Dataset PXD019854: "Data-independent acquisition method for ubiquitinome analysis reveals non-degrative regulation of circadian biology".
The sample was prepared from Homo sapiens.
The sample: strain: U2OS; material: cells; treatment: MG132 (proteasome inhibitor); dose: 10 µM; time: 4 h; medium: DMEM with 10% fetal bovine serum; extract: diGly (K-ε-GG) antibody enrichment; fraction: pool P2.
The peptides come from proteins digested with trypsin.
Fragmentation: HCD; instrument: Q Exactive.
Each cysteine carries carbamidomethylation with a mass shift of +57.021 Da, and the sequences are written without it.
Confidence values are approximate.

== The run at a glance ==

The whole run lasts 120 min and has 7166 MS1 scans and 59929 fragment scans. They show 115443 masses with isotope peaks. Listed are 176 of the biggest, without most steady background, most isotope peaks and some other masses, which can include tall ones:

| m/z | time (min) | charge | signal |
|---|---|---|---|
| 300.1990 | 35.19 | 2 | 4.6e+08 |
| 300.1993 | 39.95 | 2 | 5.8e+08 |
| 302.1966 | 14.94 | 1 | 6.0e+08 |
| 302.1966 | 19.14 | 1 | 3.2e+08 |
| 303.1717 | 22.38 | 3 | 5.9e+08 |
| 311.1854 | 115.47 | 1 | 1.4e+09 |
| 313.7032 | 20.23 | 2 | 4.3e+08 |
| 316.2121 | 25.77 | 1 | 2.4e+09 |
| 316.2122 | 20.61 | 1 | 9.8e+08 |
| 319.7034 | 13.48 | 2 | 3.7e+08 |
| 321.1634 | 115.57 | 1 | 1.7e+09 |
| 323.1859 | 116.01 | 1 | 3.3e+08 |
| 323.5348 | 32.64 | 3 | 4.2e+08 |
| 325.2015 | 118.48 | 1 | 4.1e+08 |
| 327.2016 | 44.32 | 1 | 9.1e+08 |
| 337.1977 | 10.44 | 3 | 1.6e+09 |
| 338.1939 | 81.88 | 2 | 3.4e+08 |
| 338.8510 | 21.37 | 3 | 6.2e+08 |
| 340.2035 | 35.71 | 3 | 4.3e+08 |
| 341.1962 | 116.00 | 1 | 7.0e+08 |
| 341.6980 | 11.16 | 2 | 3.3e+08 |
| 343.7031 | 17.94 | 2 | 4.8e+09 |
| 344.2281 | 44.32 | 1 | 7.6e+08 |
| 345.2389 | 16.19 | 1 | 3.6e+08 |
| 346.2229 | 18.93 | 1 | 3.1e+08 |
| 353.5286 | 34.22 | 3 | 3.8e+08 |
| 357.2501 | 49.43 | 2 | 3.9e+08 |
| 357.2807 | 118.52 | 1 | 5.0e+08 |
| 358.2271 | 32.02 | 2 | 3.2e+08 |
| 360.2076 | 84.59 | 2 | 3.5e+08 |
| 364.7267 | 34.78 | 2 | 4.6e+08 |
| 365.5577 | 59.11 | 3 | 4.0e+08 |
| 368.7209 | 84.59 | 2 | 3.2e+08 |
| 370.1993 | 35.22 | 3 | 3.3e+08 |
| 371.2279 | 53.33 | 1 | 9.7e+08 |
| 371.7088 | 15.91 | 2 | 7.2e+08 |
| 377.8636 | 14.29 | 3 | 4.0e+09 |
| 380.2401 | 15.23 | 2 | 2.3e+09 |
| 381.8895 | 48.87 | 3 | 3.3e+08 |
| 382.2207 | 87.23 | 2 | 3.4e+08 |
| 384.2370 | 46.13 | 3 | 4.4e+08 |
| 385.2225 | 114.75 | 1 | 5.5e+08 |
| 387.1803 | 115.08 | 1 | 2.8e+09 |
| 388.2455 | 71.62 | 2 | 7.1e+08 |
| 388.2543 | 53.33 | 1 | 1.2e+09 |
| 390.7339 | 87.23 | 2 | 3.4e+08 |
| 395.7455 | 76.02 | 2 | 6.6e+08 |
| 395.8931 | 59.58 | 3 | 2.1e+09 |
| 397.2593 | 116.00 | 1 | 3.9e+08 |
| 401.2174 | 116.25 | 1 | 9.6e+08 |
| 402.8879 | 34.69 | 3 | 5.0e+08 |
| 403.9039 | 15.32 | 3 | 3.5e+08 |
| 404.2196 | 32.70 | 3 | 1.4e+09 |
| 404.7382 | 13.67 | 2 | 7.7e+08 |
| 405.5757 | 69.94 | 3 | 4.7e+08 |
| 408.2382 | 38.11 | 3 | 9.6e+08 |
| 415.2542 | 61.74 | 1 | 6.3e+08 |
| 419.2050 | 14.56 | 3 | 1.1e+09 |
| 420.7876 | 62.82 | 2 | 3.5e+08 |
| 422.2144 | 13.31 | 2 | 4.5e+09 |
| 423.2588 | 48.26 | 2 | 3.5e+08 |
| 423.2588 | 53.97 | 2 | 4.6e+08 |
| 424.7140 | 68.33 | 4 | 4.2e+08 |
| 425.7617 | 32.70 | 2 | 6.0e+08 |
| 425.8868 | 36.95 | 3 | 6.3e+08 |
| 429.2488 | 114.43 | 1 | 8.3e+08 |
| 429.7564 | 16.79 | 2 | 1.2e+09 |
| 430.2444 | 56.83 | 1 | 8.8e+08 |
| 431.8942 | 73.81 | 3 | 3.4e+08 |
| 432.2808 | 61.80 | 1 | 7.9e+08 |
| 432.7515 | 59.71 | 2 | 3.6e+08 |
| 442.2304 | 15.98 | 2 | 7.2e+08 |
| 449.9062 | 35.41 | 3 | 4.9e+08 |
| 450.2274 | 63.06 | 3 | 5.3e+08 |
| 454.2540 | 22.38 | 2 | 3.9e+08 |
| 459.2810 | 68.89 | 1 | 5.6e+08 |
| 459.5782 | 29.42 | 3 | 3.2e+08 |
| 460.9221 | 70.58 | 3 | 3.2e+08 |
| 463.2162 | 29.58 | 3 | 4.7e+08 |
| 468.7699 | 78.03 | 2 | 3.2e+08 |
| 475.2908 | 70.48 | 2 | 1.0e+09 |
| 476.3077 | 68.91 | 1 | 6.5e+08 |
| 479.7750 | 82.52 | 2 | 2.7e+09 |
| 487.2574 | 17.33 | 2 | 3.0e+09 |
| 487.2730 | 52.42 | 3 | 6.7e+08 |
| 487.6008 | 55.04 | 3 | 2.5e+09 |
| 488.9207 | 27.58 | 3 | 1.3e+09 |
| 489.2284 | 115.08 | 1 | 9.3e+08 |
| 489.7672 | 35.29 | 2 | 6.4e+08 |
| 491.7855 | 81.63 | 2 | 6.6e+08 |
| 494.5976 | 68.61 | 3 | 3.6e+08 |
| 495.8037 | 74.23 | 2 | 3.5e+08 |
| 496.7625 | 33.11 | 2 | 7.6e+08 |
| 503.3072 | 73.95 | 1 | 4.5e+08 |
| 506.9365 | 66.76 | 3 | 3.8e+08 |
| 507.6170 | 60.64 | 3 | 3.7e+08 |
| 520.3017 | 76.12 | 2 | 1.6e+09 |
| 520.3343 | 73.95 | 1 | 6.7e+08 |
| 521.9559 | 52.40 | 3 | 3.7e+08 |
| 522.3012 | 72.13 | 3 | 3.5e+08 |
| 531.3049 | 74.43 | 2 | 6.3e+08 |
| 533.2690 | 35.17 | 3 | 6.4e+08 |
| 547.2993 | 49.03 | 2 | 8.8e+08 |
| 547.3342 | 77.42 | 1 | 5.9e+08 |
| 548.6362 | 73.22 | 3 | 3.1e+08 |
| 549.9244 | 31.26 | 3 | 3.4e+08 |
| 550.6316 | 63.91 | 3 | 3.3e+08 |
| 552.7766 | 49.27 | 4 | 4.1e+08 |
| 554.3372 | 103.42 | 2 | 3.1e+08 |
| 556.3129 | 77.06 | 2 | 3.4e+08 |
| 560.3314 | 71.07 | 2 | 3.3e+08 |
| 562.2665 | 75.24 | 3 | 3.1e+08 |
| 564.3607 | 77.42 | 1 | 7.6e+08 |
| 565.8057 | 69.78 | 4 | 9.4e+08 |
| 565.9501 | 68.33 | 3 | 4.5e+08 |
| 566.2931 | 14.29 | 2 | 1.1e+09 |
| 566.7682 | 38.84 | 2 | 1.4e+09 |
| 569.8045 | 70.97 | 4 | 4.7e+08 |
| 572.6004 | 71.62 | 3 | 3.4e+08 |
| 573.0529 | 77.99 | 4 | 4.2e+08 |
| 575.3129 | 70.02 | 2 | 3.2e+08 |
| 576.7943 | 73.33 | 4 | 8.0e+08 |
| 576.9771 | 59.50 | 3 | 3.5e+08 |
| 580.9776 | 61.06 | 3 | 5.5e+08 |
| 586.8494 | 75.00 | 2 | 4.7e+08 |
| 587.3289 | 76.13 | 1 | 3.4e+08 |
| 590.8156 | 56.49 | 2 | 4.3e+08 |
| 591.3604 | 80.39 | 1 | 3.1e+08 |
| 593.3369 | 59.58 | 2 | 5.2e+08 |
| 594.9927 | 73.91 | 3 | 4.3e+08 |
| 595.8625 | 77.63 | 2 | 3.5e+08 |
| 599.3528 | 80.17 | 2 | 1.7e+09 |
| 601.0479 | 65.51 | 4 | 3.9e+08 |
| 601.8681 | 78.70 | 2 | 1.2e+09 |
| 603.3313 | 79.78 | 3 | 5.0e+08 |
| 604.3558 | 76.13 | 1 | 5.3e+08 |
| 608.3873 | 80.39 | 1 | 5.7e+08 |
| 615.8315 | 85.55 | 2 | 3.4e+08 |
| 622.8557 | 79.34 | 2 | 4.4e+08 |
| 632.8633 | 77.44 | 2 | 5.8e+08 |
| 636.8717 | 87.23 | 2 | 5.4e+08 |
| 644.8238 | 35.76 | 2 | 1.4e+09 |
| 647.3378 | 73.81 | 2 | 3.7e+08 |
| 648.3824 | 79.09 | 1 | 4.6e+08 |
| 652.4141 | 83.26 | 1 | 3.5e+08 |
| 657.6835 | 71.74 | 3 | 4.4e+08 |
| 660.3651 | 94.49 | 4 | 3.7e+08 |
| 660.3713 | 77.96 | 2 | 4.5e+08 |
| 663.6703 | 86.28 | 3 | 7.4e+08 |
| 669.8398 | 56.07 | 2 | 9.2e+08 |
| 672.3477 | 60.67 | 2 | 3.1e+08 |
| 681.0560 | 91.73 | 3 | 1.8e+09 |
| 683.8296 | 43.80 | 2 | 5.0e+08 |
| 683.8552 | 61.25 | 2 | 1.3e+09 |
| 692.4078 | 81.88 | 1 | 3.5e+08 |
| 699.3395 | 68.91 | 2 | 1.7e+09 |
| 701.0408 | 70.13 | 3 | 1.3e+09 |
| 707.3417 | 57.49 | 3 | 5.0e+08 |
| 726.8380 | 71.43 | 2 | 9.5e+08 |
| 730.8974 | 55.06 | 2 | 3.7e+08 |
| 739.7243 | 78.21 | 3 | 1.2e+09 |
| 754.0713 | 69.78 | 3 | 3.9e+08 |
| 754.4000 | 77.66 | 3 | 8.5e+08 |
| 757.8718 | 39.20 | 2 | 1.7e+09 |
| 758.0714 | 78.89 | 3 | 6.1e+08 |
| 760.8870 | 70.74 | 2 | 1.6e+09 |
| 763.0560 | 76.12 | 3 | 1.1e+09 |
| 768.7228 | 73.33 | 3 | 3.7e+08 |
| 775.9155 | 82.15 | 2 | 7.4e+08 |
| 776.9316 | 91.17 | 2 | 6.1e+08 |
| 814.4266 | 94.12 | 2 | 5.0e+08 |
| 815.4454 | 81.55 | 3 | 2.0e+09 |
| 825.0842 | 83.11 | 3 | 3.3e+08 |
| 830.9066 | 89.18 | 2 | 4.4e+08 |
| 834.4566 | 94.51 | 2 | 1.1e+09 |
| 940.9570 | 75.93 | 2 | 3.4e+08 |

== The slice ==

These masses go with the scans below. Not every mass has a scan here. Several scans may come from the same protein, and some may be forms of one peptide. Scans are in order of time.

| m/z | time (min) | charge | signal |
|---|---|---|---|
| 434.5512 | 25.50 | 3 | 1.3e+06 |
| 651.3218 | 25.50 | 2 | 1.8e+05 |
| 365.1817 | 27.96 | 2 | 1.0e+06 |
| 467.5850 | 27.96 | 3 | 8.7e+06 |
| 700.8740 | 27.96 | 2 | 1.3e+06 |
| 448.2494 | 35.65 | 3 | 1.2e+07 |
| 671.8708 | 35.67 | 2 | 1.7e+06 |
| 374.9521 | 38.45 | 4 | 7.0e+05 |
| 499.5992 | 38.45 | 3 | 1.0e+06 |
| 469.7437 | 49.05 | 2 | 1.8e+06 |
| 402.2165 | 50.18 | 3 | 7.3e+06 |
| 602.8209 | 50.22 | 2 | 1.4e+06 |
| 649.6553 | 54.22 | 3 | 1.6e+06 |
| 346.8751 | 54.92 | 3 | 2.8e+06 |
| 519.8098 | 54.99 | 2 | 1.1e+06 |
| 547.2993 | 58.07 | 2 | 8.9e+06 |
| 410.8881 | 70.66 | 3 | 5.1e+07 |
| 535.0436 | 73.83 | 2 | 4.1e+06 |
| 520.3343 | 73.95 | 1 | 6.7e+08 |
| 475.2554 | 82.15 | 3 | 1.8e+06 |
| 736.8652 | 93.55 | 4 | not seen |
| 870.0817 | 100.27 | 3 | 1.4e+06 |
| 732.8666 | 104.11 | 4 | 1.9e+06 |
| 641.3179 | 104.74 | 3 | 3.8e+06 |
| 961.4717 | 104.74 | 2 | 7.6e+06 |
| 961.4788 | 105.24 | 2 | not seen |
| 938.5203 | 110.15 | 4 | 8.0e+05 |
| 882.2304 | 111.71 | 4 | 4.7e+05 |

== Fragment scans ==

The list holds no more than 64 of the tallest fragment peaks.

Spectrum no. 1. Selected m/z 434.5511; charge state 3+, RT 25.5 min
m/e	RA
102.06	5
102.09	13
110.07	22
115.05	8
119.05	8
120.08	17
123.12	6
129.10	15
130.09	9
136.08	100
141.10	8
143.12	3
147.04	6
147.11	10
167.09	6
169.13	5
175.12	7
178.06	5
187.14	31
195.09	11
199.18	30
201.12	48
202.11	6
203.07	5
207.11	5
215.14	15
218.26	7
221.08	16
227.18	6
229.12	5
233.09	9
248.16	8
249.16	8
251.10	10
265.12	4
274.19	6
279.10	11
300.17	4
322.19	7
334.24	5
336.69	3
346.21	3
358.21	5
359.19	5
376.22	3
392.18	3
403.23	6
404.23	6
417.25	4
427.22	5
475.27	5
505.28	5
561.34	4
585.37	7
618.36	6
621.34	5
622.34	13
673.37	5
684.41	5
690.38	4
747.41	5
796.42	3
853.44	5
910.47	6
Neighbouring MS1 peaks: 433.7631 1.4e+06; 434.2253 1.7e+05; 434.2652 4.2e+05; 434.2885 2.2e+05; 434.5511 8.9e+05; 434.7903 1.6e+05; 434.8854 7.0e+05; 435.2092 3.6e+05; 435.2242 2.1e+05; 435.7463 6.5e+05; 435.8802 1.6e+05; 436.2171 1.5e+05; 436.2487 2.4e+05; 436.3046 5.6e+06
Ions assigned: 147.11 -> y1, 248.16 -> y2, 376.22 -> y3, 618.36 -> y4, 747.41 -> y5, 910.47 -> y6, 279.10 -> b2, 392.18 -> b3, 129.10 -> y1-H2O, 130.09 -> y1-NH3, 358.21 -> y3-H2O, 359.19 -> y3-NH3, 251.10 -> a2, 102.06 -> E immonium, 136.08 -> Y immonium
Putative peptide: YDIYEK(+114.04)QTK
ID confidence: 99%

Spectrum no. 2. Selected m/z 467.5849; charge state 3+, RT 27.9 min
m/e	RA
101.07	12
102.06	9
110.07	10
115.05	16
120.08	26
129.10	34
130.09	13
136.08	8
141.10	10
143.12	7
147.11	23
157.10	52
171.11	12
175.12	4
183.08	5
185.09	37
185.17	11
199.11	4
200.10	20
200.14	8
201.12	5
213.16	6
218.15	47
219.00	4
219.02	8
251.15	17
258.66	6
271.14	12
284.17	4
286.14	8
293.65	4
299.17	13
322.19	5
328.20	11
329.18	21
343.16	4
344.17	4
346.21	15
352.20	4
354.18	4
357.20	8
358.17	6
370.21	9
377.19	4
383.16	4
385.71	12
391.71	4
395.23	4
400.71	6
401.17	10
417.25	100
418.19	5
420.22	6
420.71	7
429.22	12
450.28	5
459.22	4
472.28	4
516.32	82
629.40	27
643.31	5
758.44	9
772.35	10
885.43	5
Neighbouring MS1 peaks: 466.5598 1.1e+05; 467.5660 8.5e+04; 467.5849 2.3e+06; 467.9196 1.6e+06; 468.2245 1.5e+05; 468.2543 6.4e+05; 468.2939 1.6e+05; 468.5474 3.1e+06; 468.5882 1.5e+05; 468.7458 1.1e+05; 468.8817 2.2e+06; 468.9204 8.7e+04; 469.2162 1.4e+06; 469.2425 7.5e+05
Ions assigned: 147.11 -> y1, 218.15 -> y2, 346.21 -> y3, 417.25 -> y4, 516.32 -> y5, 258.66 -> y5²⁺, 629.40 -> y6, 758.44 -> y7, 185.09 -> b2, 286.14 -> b3, 401.17 -> b4, 643.31 -> b5, 772.35 -> b6, 885.43 -> b7, 129.10 -> y1-H2O, 130.09 -> y1-NH3, 200.14 -> y2-H2O, 201.12 -> y2-NH3, 328.20 -> y3-H2O, 329.18 -> y3-NH3, 383.16 -> b4-H2O, 157.10 -> a2, 143.12 -> int(VA-CO), 171.11 -> int(VA), 185.17 -> int(LV-CO), 199.11 -> int(PT), 200.10 -> int(AQ), 213.16 -> int(LV), 271.14 -> int(AQA), 299.17 -> int(VAQ), 370.21 -> int(VAQA), 459.22 -> int(TDK(+114.04)), 101.07 -> Q immonium, 102.06 -> E immonium
Putative peptide: SPTDK(+114.04)ELVAQAK
ID confidence: 99%

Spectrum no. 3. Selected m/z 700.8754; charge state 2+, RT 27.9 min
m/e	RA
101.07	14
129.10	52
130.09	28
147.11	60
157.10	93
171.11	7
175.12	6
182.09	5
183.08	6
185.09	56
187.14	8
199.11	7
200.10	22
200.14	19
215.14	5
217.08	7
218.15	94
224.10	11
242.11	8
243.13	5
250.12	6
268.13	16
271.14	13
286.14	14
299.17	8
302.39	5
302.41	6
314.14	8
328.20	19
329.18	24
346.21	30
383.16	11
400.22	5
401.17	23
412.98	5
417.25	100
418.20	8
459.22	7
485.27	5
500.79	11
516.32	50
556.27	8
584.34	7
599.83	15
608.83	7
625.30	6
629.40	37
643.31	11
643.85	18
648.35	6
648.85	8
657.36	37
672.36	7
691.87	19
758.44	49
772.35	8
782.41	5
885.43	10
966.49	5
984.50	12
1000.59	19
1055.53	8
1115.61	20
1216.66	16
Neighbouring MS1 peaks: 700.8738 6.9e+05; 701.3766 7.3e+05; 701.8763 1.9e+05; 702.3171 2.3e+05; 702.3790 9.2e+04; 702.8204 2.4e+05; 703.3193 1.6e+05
The same neutral mass as scan 2, in a different charge state and at about the same time. Shared peaks include that scan's b7, y1, y2, y3, y4, y5, y6 and y7.
Ions assigned: 147.11 -> y1, 218.15 -> y2, 346.21 -> y3, 417.25 -> y4, 516.32 -> y5, 629.40 -> y6, 758.44 -> y7, 1000.59 -> y8, 500.79 -> y8²⁺, 1115.61 -> y9, 1216.66 -> y10, 608.83 -> y10²⁺, 657.36 -> y11²⁺, 185.09 -> b2, 286.14 -> b3, 401.17 -> b4, 643.31 -> b5, 772.35 -> b6, 885.43 -> b7, 984.50 -> b8, 1055.53 -> b9, 129.10 -> y1-H2O, 130.09 -> y1-NH3, 200.14 -> y2-H2O, 328.20 -> y3-H2O, 329.18 -> y3-NH3, 400.22 -> y4-NH3, 599.83 -> y10-H2O²⁺, 648.35 -> y11-H2O²⁺, 648.85 -> y11-NH3²⁺, 268.13 -> b3-H2O, 383.16 -> b4-H2O, 625.30 -> b5-H2O, 966.49 -> b8-H2O, 157.10 -> a2, 691.87 -> prec-H2O²⁺, 171.11 -> int(VA), 199.11 -> int(PT), 200.10 -> int(AQ), 215.14 -> int(EL-CO), 217.08 -> int(TD), 243.13 -> int(EL), 271.14 -> int(AQA), 299.17 -> int(VAQ), 314.14 -> int(PTD), 459.22 -> int(TDK(+114.04)), 485.27 -> int(K(+114.04)EL), 556.27 -> int(PTDK(+114.04)), 584.34 -> int(K(+114.04)ELV), 101.07 -> Q immonium
Putative peptide: SPTDK(+114.04)ELVAQAK
ID confidence: 99%

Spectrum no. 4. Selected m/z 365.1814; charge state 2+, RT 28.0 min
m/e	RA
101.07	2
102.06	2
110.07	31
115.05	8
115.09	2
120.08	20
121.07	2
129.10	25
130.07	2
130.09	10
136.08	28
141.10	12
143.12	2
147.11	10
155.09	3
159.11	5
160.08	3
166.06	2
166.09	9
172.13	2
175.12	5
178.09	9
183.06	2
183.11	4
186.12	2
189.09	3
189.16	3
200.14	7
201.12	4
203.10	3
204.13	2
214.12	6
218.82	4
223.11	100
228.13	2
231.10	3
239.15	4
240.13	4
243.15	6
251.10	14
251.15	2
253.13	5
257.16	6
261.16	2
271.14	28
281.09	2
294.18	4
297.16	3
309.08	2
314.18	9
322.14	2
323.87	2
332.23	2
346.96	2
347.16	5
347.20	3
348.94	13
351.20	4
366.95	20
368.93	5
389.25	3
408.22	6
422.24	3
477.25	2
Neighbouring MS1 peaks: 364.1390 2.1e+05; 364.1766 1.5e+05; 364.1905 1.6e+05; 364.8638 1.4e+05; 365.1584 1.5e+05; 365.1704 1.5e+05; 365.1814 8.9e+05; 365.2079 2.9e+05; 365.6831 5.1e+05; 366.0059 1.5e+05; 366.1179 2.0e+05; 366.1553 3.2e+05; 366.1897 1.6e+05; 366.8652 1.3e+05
Ions assigned: none
Putative peptide: not identified

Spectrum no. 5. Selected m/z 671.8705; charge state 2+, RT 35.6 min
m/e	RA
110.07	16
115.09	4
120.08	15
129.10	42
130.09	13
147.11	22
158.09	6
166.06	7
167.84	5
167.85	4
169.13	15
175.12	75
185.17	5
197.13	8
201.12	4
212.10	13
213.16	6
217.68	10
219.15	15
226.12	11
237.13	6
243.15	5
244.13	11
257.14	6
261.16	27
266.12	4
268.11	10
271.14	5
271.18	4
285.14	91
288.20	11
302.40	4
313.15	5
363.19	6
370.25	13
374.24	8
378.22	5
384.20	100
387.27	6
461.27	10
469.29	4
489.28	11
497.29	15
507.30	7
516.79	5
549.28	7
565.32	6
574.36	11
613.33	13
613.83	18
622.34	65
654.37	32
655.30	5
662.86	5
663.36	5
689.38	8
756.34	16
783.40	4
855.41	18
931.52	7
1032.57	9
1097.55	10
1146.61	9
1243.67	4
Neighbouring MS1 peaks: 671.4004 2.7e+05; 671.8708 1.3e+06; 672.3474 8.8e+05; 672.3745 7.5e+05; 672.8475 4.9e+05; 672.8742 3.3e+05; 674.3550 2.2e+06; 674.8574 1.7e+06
Ions assigned: 147.11 -> y1, 261.16 -> y2, 374.24 -> y3, 461.27 -> y4, 574.36 -> y5, 689.38 -> y6, 931.52 -> y7, 1032.57 -> y8, 516.79 -> y8²⁺, 1146.61 -> y9, 1243.67 -> y10, 622.34 -> y10²⁺, 197.13 -> b2, 129.10 -> y1-H2O, 130.09 -> y1-NH3, 243.15 -> y2-H2O, 244.13 -> y2-NH3, 613.33 -> y10-H2O²⁺, 613.83 -> y10-NH3²⁺, 169.13 -> a2, 662.86 -> prec-H2O²⁺, 663.36 -> prec-NH3²⁺, 313.15 -> int(PNT), 783.40 -> int(PNTK(+114.04)DL)
Putative peptide: VPNTK(+114.04)DLSLNK
ID confidence: 99%

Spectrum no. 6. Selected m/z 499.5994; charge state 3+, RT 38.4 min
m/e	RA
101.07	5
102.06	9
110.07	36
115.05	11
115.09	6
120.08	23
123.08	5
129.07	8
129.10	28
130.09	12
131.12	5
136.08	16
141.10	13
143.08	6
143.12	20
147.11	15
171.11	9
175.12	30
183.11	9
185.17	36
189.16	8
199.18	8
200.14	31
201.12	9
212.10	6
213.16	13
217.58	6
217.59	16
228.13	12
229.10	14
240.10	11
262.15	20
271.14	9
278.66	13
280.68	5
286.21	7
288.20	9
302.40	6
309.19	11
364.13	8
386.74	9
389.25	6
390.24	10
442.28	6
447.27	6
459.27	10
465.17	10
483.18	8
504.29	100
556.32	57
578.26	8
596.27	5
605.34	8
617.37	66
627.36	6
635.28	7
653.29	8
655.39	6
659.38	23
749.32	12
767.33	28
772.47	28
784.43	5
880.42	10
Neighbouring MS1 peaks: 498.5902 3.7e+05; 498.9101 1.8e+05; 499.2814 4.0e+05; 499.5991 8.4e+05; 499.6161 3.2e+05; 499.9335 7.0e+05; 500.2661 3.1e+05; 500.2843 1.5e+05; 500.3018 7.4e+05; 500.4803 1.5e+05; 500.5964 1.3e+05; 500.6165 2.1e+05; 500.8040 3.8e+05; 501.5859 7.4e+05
Ions assigned: 175.12 -> y1, 262.15 -> y2, 504.29 -> y3, 617.37 -> y4, 309.19 -> y4²⁺, 483.18 -> b4, 596.27 -> b5, 653.29 -> b6, 767.33 -> b7, 880.42 -> b8, 364.13 -> b3-H2O, 465.17 -> b4-H2O, 578.26 -> b5-H2O, 635.28 -> b6-H2O, 749.32 -> b7-H2O, 102.06 -> a1, 110.07 -> H immonium
Putative peptide: EDHTLGNIIK(+114.04)SR
ID confidence: 99%

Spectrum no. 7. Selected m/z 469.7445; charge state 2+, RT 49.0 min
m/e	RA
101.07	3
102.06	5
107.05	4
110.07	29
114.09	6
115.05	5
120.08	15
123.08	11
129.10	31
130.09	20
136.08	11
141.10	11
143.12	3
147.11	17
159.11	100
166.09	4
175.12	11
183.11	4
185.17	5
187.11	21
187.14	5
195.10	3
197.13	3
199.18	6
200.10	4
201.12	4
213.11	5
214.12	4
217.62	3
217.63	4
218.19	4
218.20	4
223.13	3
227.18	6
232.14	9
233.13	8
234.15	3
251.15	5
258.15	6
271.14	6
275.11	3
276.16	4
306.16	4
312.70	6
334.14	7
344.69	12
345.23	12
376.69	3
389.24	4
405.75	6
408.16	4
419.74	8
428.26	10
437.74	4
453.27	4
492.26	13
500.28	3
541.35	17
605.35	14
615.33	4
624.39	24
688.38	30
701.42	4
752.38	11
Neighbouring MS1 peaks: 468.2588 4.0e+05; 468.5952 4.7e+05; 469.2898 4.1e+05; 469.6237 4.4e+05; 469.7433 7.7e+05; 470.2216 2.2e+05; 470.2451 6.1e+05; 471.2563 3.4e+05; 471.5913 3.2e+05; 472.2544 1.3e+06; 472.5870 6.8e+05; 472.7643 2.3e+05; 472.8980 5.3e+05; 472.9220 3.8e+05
Ions assigned: 175.12 -> y1, 232.14 -> y2, 345.23 -> y3, 492.26 -> y4, 605.35 -> y5, 752.38 -> y6, 376.69 -> y6²⁺, 187.11 -> b2, 334.14 -> b3, 428.26 -> y4-CH4SO, 541.35 -> y5-CH4SO, 688.38 -> y6-CH4SO, 344.69 -> y6-CH4SO²⁺, 159.11 -> a2, 437.74 -> prec-CH4SO²⁺, 408.16 -> int(M(+15.99)LM(+15.99))
Putative peptide: SVM(+15.99)LM(+15.99)LGR
ID confidence: 99%

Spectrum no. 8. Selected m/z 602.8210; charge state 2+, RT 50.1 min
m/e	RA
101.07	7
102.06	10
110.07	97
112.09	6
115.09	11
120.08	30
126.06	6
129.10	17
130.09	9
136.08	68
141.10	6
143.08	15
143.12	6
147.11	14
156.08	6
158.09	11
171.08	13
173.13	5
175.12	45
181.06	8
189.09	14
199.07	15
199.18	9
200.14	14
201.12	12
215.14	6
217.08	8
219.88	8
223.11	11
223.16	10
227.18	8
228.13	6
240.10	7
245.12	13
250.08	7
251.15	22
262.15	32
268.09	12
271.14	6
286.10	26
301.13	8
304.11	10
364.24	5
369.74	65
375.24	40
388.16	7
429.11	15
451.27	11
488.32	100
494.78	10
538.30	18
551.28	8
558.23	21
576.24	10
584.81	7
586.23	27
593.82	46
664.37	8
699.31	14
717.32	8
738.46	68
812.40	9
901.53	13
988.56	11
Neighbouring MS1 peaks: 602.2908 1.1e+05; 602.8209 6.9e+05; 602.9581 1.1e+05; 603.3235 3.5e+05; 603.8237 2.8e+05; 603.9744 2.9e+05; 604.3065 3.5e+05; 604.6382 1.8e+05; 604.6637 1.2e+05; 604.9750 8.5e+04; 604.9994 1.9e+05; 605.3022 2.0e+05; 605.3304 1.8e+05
Ions assigned: 175.12 -> y1, 262.15 -> y2, 375.24 -> y3, 488.32 -> y4, 738.46 -> y6, 369.74 -> y6²⁺, 901.53 -> y7, 451.27 -> y7²⁺, 988.56 -> y8, 494.78 -> y8²⁺, 538.30 -> y9²⁺, 217.08 -> b2, 304.11 -> b3, 717.32 -> b6, 158.09 -> y1-NH3, 245.12 -> y2-NH3, 199.07 -> b2-H2O, 286.10 -> b3-H2O, 586.23 -> b5-H2O, 699.31 -> b6-H2O, 812.40 -> b7-H2O, 102.06 -> a1, 189.09 -> a2, 593.82 -> prec-H2O²⁺, 173.13 -> int(IS-CO), 199.18 -> int(LL-CO), 201.12 -> int(IS), 223.16 -> int(HL-CO), 227.18 -> int(LL), 251.15 -> int(HL), 301.13 -> int(YH), 364.24 -> int(HLL), 388.16 -> int(SYH), 110.07 -> H immonium, 112.09 -> R-NH3 immonium, 136.08 -> Y immonium
Putative peptide: ESSYHLLISR
ID confidence: 99%

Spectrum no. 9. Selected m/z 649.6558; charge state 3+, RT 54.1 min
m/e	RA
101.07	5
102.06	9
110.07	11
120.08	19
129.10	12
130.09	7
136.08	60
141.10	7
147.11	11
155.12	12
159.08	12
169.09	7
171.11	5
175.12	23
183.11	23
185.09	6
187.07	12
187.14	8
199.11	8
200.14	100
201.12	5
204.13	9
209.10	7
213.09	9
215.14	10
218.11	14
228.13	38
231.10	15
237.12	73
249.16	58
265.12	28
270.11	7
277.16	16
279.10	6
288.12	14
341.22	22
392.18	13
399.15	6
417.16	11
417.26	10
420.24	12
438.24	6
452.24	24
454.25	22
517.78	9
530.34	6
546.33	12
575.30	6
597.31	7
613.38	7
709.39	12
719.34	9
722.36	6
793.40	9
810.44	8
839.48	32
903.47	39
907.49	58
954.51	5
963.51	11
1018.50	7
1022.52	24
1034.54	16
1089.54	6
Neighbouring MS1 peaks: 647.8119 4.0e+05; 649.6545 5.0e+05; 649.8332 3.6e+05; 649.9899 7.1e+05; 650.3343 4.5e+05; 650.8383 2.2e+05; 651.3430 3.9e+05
Ions assigned: 175.12 -> y1, 417.26 -> y2, 530.34 -> y3, 903.47 -> y6, 452.24 -> y6²⁺, 1018.50 -> y7, 1089.54 -> y8, 228.13 -> b2, 341.22 -> b3, 613.38 -> y4-CH4SO, 839.48 -> y6-CH4SO, 420.24 -> y6-CH4SO²⁺, 954.51 -> y7-CH4SO, 200.14 -> a2, 270.11 -> int(TGE-H2O), 288.12 -> int(TGE), 417.16 -> int(GETE), 102.06 -> E immonium
Putative peptide: NLLTGETEADPEM(+15.99)IK(+114.04)R
ID confidence: 99%

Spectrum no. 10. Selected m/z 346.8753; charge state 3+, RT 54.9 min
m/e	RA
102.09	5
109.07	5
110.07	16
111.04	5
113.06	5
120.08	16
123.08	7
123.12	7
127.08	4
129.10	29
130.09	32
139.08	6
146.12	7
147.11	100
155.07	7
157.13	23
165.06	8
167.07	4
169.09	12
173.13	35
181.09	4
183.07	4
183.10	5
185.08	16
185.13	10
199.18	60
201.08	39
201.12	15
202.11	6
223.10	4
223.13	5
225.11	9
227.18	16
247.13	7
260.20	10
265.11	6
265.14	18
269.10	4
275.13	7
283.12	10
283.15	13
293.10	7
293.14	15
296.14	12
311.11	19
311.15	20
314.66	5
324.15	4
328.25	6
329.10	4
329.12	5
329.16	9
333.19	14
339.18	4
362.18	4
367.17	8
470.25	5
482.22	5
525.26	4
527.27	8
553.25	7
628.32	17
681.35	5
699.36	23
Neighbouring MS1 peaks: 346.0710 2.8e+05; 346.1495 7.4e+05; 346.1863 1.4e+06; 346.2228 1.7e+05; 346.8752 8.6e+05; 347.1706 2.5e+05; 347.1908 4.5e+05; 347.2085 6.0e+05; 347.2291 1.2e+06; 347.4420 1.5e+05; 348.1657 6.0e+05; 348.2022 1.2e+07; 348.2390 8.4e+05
Ions assigned: 147.11 -> y1, 333.19 -> y2, 470.25 -> y3, 527.27 -> y4, 628.32 -> y5, 314.66 -> y5²⁺, 699.36 -> y6, 227.18 -> b2, 129.10 -> y1-H2O, 130.09 -> y1-NH3, 681.35 -> y6-H2O, 199.18 -> a2, 296.14 -> int(TGH), 367.17 -> int(ATGH), 482.22 -> int(TGHW), 110.07 -> H immonium
Putative peptide: LLLATGHWK
ID confidence: 99%

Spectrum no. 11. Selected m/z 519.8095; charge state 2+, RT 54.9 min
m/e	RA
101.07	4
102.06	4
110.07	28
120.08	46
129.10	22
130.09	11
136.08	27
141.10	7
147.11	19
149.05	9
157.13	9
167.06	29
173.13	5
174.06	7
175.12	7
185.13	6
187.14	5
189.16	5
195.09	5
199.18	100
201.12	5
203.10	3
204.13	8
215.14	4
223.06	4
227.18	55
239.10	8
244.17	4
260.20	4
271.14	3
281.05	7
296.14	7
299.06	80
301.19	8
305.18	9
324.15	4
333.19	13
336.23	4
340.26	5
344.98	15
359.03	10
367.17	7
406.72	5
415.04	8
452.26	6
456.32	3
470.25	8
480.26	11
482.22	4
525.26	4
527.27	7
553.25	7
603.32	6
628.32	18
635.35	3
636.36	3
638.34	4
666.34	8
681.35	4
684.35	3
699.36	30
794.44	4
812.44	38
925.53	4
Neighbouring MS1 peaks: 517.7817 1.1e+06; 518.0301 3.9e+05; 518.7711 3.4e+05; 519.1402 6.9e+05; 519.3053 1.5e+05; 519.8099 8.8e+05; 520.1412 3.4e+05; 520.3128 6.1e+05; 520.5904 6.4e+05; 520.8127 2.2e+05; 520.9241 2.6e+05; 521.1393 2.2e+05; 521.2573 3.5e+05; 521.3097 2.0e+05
Same neutral mass as scan 10, at another charge and at about the same time. The peaks in common include that scan's b2, y1, y2, y3, y4, y5 and y6.
Ions assigned: 147.11 -> y1, 333.19 -> y2, 470.25 -> y3, 527.27 -> y4, 628.32 -> y5, 699.36 -> y6, 812.44 -> y7, 406.72 -> y7²⁺, 925.53 -> y8, 227.18 -> b2, 340.26 -> b3, 129.10 -> y1-H2O, 130.09 -> y1-NH3, 681.35 -> y6-H2O, 794.44 -> y7-H2O, 199.18 -> a2, 157.13 -> int(LA-CO), 185.13 -> int(LA), 195.09 -> int(GH), 296.14 -> int(TGH), 324.15 -> int(HW), 367.17 -> int(ATGH), 482.22 -> int(TGHW), 110.07 -> H immonium
Putative peptide: LLLATGHWK
ID confidence: 99%

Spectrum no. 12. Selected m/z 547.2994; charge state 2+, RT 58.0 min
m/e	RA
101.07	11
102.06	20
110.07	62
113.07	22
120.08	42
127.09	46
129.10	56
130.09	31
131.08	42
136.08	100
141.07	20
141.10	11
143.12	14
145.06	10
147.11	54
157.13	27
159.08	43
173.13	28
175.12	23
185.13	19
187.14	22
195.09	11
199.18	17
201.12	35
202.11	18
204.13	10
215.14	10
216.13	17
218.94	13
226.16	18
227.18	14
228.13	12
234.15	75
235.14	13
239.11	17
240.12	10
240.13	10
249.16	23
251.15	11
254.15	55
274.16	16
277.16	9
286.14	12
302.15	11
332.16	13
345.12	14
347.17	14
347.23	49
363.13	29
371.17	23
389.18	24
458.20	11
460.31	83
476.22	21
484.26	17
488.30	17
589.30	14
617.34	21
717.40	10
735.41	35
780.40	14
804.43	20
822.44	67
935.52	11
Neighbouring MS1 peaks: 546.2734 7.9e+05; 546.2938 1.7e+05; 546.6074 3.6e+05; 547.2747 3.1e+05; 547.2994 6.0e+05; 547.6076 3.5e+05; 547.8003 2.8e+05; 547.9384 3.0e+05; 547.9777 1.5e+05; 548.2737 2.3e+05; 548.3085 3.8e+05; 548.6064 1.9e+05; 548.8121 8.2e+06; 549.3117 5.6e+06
Ions assigned: none
Putative peptide: not identified

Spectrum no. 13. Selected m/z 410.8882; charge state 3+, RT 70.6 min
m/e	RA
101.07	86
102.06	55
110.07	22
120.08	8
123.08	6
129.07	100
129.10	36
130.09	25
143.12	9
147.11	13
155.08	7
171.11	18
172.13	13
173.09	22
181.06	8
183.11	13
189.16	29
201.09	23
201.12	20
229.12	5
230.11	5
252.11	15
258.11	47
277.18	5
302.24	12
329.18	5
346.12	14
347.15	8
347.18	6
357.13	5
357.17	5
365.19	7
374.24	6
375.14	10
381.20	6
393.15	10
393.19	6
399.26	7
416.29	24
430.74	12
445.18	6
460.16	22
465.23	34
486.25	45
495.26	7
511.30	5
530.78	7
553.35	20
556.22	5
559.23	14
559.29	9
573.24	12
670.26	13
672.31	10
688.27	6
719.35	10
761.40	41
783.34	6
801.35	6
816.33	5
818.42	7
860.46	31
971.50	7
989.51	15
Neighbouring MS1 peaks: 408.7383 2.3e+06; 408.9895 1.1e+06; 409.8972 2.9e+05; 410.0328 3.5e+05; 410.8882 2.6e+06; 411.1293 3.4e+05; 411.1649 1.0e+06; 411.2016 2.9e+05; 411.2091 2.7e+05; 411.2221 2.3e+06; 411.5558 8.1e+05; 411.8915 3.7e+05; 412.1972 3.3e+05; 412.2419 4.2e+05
Ions assigned: none
Putative peptide: no reliable match

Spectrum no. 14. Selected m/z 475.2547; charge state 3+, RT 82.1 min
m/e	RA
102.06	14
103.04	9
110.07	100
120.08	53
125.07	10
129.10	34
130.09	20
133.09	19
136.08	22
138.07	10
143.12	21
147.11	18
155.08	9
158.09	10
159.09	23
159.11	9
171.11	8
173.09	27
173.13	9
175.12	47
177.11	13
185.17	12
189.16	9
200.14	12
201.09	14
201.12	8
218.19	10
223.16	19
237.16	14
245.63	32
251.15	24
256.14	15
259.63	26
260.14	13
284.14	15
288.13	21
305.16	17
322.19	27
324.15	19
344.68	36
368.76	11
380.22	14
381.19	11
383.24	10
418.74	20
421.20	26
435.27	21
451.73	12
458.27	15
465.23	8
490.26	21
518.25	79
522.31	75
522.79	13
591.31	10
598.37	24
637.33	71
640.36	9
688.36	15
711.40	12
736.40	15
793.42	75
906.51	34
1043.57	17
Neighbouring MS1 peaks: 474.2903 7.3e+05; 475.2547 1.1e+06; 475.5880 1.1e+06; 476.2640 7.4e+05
Ions assigned: 175.12 -> y1, 322.19 -> y2, 435.27 -> y3, 522.31 -> y4, 637.33 -> y5, 736.40 -> y6, 793.42 -> y7, 906.51 -> y8, 1043.57 -> y9, 381.19 -> b3, 518.25 -> b4, 259.63 -> b4²⁺, 688.36 -> b6, 344.68 -> b6²⁺, 451.73 -> b8²⁺, 158.09 -> y1-NH3, 305.16 -> y2-NH3, 490.26 -> a4, 143.12 -> int(LG-CO), 171.11 -> int(LG), 173.13 -> int(SL-CO), 201.12 -> int(SL), 223.16 -> int(HL-CO), 251.15 -> int(HL), 256.14 -> int(PW-CO), 284.14 -> int(PW), 324.15 -> int(WH), 421.20 -> int(PWH), 591.31 -> int(PWHLG), 110.07 -> H immonium, 120.08 -> F immonium, 159.09 -> W immonium
Putative peptide: PPWHLGVDSLFR
ID confidence: 99%

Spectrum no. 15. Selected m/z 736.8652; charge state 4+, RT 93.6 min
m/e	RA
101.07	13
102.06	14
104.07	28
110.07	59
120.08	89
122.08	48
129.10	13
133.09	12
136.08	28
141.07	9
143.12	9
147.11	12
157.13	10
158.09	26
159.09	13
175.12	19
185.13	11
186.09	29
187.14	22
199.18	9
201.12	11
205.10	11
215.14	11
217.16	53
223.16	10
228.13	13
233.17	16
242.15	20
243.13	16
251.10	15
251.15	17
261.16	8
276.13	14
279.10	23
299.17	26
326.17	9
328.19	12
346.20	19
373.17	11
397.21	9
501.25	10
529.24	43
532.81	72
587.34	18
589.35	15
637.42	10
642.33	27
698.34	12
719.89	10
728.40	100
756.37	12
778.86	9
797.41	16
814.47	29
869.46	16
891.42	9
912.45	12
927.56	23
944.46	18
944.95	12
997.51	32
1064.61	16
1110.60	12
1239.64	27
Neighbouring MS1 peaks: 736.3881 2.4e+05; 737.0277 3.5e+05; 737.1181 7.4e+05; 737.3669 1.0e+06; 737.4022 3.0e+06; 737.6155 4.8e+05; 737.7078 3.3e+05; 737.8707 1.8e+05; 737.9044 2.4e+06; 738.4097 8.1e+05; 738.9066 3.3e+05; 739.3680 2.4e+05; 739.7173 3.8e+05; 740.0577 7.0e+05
Ions assigned: 175.12 -> y1, 891.42 -> y6, 373.17 -> b3, 698.34 -> b6, 797.41 -> b7, 158.09 -> y1-NH3, 326.17 -> int(PEV), 328.19 -> int(EVV), 101.07 -> Q immonium, 102.06 -> E immonium, 110.07 -> H immonium, 120.08 -> F immonium, 159.09 -> W immonium
Putative peptide: DKEPEVVFIGDSLVQLM(+15.99)HQCEIWR
ID confidence: 90%

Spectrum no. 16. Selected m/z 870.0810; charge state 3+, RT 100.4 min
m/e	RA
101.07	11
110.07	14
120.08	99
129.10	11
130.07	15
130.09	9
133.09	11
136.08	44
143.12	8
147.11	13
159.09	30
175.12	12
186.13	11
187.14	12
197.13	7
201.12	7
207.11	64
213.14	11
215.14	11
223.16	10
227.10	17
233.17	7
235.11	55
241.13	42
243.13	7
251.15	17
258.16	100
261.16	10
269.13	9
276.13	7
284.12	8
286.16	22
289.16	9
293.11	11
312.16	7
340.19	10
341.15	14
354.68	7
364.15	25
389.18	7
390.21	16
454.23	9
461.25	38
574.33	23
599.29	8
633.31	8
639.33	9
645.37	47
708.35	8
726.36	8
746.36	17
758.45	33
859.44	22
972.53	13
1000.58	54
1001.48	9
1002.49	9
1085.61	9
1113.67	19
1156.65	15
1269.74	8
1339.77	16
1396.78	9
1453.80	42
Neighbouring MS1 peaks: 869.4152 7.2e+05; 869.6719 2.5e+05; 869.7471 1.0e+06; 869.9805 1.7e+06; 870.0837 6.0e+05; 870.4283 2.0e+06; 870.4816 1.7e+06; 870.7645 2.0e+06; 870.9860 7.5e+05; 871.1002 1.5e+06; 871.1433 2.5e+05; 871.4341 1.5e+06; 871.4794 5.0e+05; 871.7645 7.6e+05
Ions assigned: 147.11 -> y1, 633.31 -> y5, 251.15 -> b2, 639.33 -> b5, 726.36 -> b6, 1001.48 -> b8, 129.10 -> y1-H2O, 130.09 -> y1-NH3, 708.35 -> b6-H2O, 354.68 -> b6-H2O²⁺, 223.16 -> a2, 389.18 -> int(PYQ), 101.07 -> Q immonium, 110.07 -> H immonium, 120.08 -> F immonium, 136.08 -> Y immonium, 1002.49 -> b8 M+1
Putative peptide: HLPYQSFQLFGFDFM(+15.99)VDEELK isolated at M+2
ID confidence: 60%

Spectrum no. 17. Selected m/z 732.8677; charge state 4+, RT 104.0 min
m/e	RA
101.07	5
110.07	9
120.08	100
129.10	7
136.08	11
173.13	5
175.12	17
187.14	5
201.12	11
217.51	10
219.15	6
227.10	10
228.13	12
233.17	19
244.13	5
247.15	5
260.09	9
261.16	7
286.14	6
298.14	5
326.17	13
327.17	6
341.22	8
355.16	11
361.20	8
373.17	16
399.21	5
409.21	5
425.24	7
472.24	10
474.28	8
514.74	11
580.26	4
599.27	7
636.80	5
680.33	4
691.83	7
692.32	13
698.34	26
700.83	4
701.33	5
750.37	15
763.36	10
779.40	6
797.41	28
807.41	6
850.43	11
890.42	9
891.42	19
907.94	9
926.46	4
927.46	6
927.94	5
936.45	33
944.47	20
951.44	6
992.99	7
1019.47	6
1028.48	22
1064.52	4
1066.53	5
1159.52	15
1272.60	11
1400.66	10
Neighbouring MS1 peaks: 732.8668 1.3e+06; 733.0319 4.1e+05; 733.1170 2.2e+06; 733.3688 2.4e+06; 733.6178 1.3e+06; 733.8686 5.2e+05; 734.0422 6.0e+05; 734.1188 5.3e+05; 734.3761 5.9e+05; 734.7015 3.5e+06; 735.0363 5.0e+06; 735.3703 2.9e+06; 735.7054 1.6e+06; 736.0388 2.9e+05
Relative to scan 15, the neutral mass is about 15.99 Da lighter. Shared peaks include scan 15's b3, b6, b7, y1 and y6.
Ions assigned: 175.12 -> y1, 361.20 -> y2, 474.28 -> y3, 763.36 -> y5, 891.42 -> y6, 1028.48 -> y7, 514.74 -> y7²⁺, 1159.52 -> y8, 580.26 -> y8²⁺, 1272.60 -> y9, 636.80 -> y9²⁺, 1400.66 -> y10, 700.83 -> y10²⁺, 750.37 -> y11²⁺, 850.43 -> y13²⁺, 907.94 -> y14²⁺, 936.45 -> y15²⁺, 992.99 -> y16²⁺, 1066.53 -> y17²⁺, 244.13 -> b2, 373.17 -> b3, 599.27 -> b5, 698.34 -> b6, 797.41 -> b7, 399.21 -> b7²⁺, 944.47 -> b8, 691.83 -> y10-H2O²⁺, 692.32 -> y10-NH3²⁺, 927.94 -> y15-NH3²⁺, 227.10 -> b2-NH3, 355.16 -> b3-H2O, 680.33 -> b6-H2O, 779.40 -> b7-H2O, 926.46 -> b8-H2O, 173.13 -> int(SL-CO), 201.12 -> int(SL), 219.15 -> int(VF-CO), 228.13 -> int(VQ), 233.17 -> int(FI-CO), 247.15 -> int(VF), 260.09 -> int(GDS), 261.16 -> int(FI), 286.14 -> int(IGD), 326.17 -> int(PEV), 341.22 -> int(LVQ), 425.24 -> int(PEVV), 101.07 -> Q immonium, 110.07 -> H immonium, 120.08 -> F immonium, 701.33 -> y10²⁺ M+1
Putative peptide: DKEPEVVFIGDSLVQLMHQCEIWR
ID confidence: 99%

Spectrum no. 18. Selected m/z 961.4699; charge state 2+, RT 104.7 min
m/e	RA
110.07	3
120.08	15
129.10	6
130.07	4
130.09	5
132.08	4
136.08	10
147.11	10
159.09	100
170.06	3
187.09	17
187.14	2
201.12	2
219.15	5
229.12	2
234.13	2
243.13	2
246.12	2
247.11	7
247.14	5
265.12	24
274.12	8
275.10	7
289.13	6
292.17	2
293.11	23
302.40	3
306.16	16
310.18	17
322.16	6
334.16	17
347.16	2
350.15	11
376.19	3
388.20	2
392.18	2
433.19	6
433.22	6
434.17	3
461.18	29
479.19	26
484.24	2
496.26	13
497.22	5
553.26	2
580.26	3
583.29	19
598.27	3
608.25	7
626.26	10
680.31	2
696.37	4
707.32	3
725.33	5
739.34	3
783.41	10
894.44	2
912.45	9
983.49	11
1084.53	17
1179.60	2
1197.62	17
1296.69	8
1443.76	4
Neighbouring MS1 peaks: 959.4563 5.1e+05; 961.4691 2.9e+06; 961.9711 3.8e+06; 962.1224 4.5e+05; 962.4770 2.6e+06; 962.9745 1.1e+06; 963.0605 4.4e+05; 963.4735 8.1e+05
Ions assigned: 147.11 -> y1, 310.18 -> y2, 496.26 -> y3, 583.29 -> y4, 696.37 -> y5, 783.41 -> y6, 912.45 -> y7, 983.49 -> y8, 1084.53 -> y9, 1197.62 -> y10, 1296.69 -> y11, 1443.76 -> y12, 293.11 -> b2, 479.19 -> b3, 626.26 -> b4, 725.33 -> b5, 129.10 -> y1-H2O, 130.09 -> y1-NH3, 292.17 -> y2-H2O, 894.44 -> y7-H2O, 1179.60 -> y10-H2O, 275.10 -> b2-H2O, 461.18 -> b3-H2O, 608.25 -> b4-H2O, 707.32 -> b5-H2O, 265.12 -> a2, 598.27 -> a4, 201.12 -> int(SL), 219.15 -> int(FV-CO), 246.12 -> int(SW-CO), 247.14 -> int(FV), 274.12 -> int(SW), 306.16 -> int(WF-CO), 322.16 -> int(YW-CO), 334.16 -> int(WF), 350.15 -> int(YW), 433.22 -> int(WFV), 497.22 -> int(YWF), 120.08 -> F immonium, 136.08 -> Y immonium, 159.09 -> W immonium
Putative peptide: EYWFVLTAESLSWYK
ID confidence: 99%

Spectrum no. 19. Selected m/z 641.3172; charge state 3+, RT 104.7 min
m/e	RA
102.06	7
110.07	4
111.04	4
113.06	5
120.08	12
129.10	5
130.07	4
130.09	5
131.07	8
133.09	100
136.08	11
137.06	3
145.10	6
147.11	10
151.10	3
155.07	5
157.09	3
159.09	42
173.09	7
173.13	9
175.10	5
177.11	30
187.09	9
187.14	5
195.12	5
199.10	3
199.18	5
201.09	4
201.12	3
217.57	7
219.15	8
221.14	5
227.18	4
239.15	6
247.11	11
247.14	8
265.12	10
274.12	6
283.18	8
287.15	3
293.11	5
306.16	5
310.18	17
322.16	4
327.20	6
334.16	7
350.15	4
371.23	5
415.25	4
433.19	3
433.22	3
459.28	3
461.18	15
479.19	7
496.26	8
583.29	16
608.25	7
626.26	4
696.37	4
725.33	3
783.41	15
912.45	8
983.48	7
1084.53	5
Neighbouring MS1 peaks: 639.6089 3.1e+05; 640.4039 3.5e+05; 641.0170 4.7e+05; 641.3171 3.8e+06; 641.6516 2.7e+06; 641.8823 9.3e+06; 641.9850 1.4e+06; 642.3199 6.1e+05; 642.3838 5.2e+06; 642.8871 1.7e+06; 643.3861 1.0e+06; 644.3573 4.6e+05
Same neutral mass as scan 18, at another charge and at about the same time. Recurring here: scan 18's y2, y3, y4, y5, y6, y7, y8 and y9.
Ions assigned: 147.11 -> y1, 310.18 -> y2, 496.26 -> y3, 583.29 -> y4, 696.37 -> y5, 783.41 -> y6, 912.45 -> y7, 983.48 -> y8, 1084.53 -> y9, 293.11 -> b2, 479.19 -> b3, 626.26 -> b4, 725.33 -> b5, 129.10 -> y1-H2O, 130.09 -> y1-NH3, 461.18 -> b3-H2O, 608.25 -> b4-H2O, 102.06 -> a1, 265.12 -> a2, 433.22 -> int(WFV), 120.08 -> F immonium, 136.08 -> Y immonium, 159.09 -> W immonium
Putative peptide: EYWFVLTAESLSWYK
ID confidence: 99%

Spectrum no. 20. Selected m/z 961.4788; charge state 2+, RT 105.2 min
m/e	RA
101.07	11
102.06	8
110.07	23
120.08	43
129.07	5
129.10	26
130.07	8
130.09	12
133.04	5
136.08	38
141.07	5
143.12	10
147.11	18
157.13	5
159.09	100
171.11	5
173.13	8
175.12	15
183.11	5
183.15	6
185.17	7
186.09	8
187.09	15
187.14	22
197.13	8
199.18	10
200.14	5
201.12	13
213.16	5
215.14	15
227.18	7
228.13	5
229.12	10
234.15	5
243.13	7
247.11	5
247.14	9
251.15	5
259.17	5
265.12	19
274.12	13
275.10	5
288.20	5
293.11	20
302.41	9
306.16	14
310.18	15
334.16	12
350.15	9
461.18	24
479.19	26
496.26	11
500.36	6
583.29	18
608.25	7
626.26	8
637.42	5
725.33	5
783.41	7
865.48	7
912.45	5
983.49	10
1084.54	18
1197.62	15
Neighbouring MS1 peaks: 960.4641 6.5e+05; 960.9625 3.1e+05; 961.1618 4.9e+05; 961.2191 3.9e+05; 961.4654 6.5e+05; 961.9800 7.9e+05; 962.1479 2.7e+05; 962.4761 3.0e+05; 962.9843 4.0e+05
Same neutral mass as scan 19, in a different charge state. Recurring here: that scan's y1, y2, y3, y4, y6, y7, y8 and y9.
Ions assigned: 147.11 -> y1, 310.18 -> y2, 496.26 -> y3, 583.29 -> y4, 783.41 -> y6, 912.45 -> y7, 983.49 -> y8, 1084.54 -> y9, 1197.62 -> y10, 293.11 -> b2, 479.19 -> b3, 626.26 -> b4, 725.33 -> b5, 129.10 -> y1-H2O, 130.09 -> y1-NH3, 275.10 -> b2-H2O, 461.18 -> b3-H2O, 608.25 -> b4-H2O, 102.06 -> a1, 265.12 -> a2, 173.13 -> int(SL-CO), 183.11 -> int(SL-H2O), 185.17 -> int(VL-CO), 187.14 -> int(LT-CO), 197.13 -> int(LT-H2O), 201.12 -> int(SL), 213.16 -> int(VL), 215.14 -> int(LT), 247.14 -> int(FV), 274.12 -> int(SW), 306.16 -> int(WF-CO), 334.16 -> int(WF), 350.15 -> int(YW), 120.08 -> F immonium, 136.08 -> Y immonium, 159.09 -> W immonium
Putative peptide: EYWFVLTAESLSWYK
ID confidence: 90%

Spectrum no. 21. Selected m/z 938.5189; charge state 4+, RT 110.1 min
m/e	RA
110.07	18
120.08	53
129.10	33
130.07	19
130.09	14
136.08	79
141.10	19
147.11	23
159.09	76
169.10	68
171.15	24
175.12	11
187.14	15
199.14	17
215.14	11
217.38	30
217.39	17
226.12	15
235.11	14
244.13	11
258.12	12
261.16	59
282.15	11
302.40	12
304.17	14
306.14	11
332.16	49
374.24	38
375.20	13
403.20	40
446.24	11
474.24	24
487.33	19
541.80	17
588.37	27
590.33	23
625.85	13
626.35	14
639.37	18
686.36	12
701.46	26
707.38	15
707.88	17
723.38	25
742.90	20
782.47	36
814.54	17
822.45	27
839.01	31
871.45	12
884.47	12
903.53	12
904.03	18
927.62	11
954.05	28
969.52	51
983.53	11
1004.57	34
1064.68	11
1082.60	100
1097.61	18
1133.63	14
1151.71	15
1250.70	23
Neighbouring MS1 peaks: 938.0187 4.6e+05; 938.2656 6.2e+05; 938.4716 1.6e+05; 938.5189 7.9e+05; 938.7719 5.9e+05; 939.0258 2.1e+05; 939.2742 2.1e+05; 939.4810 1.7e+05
Ions assigned: 147.11 -> y1, 261.16 -> y2, 374.24 -> y3, 487.33 -> y4, 588.37 -> y5, 701.46 -> y6, 814.54 -> y7, 927.62 -> y8, 1064.68 -> y9, 1151.71 -> y10, 782.47 -> y14²⁺, 839.01 -> y15²⁺, 903.53 -> y16²⁺, 954.05 -> y17²⁺, 1004.57 -> y18²⁺, 1097.61 -> y19²⁺, 199.14 -> b2, 723.38 -> b7, 822.45 -> b8, 969.52 -> b9, 1082.60 -> b10, 541.80 -> b10²⁺, 590.33 -> b11²⁺, 1250.70 -> b12, 625.85 -> b12²⁺, 707.38 -> b13²⁺, 742.90 -> b14²⁺, 871.45 -> b16²⁺, 129.10 -> y1-H2O, 130.09 -> y1-NH3, 244.13 -> y2-NH3, 171.15 -> a2, 141.10 -> int(PA-CO), 169.10 -> int(PA), 187.14 -> int(LT-CO), 215.14 -> int(LT), 235.11 -> int(AY), 258.12 -> int(AW), 306.14 -> int(AYA), 332.16 -> int(PAY), 375.20 -> int(QVF), 403.20 -> int(PAYA), 474.24 -> int(PAYAA), 110.07 -> H immonium, 120.08 -> F immonium, 136.08 -> Y immonium, 159.09 -> W immonium, 626.35 -> b12²⁺ M+1, 707.88 -> b13²⁺ M+1, 904.03 -> y16²⁺ M+1
Putative peptide: VVSATHQVFLPAYAAWTTELGNLQSHLILTLLNK isolated at M+2
ID confidence: 99%

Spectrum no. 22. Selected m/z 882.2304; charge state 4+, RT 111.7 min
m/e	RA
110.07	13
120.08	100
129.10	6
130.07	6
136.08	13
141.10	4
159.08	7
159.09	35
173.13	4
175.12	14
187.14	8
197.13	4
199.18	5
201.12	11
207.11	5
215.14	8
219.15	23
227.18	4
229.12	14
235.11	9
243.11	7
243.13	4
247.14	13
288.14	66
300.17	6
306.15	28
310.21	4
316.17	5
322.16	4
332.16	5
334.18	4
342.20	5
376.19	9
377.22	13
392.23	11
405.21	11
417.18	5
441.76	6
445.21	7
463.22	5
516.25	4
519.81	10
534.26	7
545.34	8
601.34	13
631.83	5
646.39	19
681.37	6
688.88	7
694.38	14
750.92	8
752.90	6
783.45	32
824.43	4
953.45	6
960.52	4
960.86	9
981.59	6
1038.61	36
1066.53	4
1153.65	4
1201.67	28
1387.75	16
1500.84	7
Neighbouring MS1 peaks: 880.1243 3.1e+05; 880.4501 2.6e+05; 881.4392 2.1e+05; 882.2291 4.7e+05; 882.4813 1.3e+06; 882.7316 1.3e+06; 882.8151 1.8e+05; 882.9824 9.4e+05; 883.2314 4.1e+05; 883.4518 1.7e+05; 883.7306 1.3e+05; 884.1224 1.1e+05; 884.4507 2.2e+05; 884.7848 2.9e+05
Ions assigned: 175.12 -> y1, 545.34 -> y5, 646.39 -> y6, 783.45 -> y7, 392.23 -> y7²⁺, 441.76 -> y8²⁺, 981.59 -> y9, 1038.61 -> y10, 519.81 -> y10²⁺, 1201.67 -> y11, 601.34 -> y11²⁺, 1387.75 -> y12, 694.38 -> y12²⁺, 1500.84 -> y13, 750.92 -> y13²⁺, 1153.65 -> y20²⁺, 960.52 -> y26³⁺, 159.08 -> b2, 306.15 -> b3, 405.21 -> b4, 534.26 -> b5, 288.14 -> b3-H2O, 516.25 -> b5-H2O, 377.22 -> a4, 173.13 -> int(TV-CO), 187.14 -> int(LT-CO), 197.13 -> int(LT-H2O), 199.18 -> int(LL-CO), 201.12 -> int(TV), 207.11 -> int(SF-CO), 215.14 -> int(LT), 219.15 -> int(FV-CO), 227.18 -> int(LL), 229.12 -> int(VE), 235.11 -> int(SF), 243.11 -> int(GAN), 243.13 -> int(EL), 247.14 -> int(FV), 300.17 -> int(LW), 316.17 -> int(SFV-H2O), 332.16 -> int(PAY), 334.18 -> int(SFV), 342.20 -> int(VEL), 376.19 -> int(FVE), 463.22 -> int(SFVE), 110.07 -> H immonium, 120.08 -> F immonium, 136.08 -> Y immonium, 159.09 -> W immonium, 960.86 -> y26³⁺ M+1
Putative peptide: ASFVELGANPAYHELLLTVLWYGVVHTSALVR
ID confidence: 99%

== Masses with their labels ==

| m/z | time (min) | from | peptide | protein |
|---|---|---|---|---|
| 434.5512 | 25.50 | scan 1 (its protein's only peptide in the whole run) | YDIYEK(+114.04)QTK | IL13RA1 (rests on one peptide) |
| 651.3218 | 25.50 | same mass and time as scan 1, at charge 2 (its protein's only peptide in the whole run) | YDIYEK(+114.04)QTK | IL13RA1 (rests on one peptide) |
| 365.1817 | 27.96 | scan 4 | unassigned | - |
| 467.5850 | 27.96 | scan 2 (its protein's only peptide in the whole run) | SPTDK(+114.04)ELVAQAK | BOK (rests on one peptide) |
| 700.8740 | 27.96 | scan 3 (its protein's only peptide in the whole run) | SPTDK(+114.04)ELVAQAK | BOK (rests on one peptide) |
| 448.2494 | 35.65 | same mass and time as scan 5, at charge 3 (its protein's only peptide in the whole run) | VPNTK(+114.04)DLSLNK | GSR (rests on one peptide) |
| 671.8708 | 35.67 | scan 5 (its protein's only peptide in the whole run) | VPNTK(+114.04)DLSLNK | GSR (rests on one peptide) |
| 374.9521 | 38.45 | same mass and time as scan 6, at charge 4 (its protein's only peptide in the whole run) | EDHTLGNIIK(+114.04)SR | POLR2J2 (rests on one peptide) |
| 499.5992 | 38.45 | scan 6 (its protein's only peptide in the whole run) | EDHTLGNIIK(+114.04)SR | POLR2J2 (rests on one peptide) |
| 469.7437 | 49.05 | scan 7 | SVM(+15.99)LM(+15.99)LGR | RELCH |
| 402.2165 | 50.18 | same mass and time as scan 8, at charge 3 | ESSYHLLISR | BLTP3A |
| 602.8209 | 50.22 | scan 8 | ESSYHLLISR | BLTP3A |
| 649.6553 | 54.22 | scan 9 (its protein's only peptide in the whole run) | NLLTGETEADPEM(+15.99)IK(+114.04)R | CLPTM1 (rests on one peptide) |
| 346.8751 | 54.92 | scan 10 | LLLATGHWK | TTL |
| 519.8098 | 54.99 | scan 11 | LLLATGHWK | TTL |
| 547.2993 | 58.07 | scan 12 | unassigned | - |
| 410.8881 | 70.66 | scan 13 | unassigned | - |
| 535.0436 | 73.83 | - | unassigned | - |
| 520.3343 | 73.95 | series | probably a PEG-type polymer or detergent, one of a series 44.026 Da apart in neutral mass | - |
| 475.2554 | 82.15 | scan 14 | PPWHLGVDSLFR | BLTP3A |
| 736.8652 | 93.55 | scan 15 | DKEPEVVFIGDSLVQLM(+15.99)HQCEIWR | PAFAH1B3 |
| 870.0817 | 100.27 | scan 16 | HLPYQSFQLFGFDFM(+15.99)VDEELK isolated at M+2 (uncertain) | TTL, if the peptide is right |
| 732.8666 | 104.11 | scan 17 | DKEPEVVFIGDSLVQLMHQCEIWR | PAFAH1B3 |
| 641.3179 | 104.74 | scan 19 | EYWFVLTAESLSWYK | DNM2 |
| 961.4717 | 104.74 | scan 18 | EYWFVLTAESLSWYK | DNM2 |
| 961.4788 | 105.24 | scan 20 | EYWFVLTAESLSWYK | DNM2 |
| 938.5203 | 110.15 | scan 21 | VVSATHQVFLPAYAAWTTELGNLQSHLILTLLNK isolated at M+2 | RELCH |
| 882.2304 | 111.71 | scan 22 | ASFVELGANPAYHELLLTVLWYGVVHTSALVR | RELCH |

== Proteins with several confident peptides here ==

- Scans 7, 21 and 22: 3 peptides of RAB11-binding protein RELCH (RELCH, Q9P260). These scans cover residues 518-525, 695-728 and 950-981 of its 1216 residues.
- Scans 8 and 14: 2 peptides of Bridge-like lipid transfer protein family member 3A (BLTP3A, Q6BDS2). These scans cover residues 321-330 and 416-427 of its 1440 residues.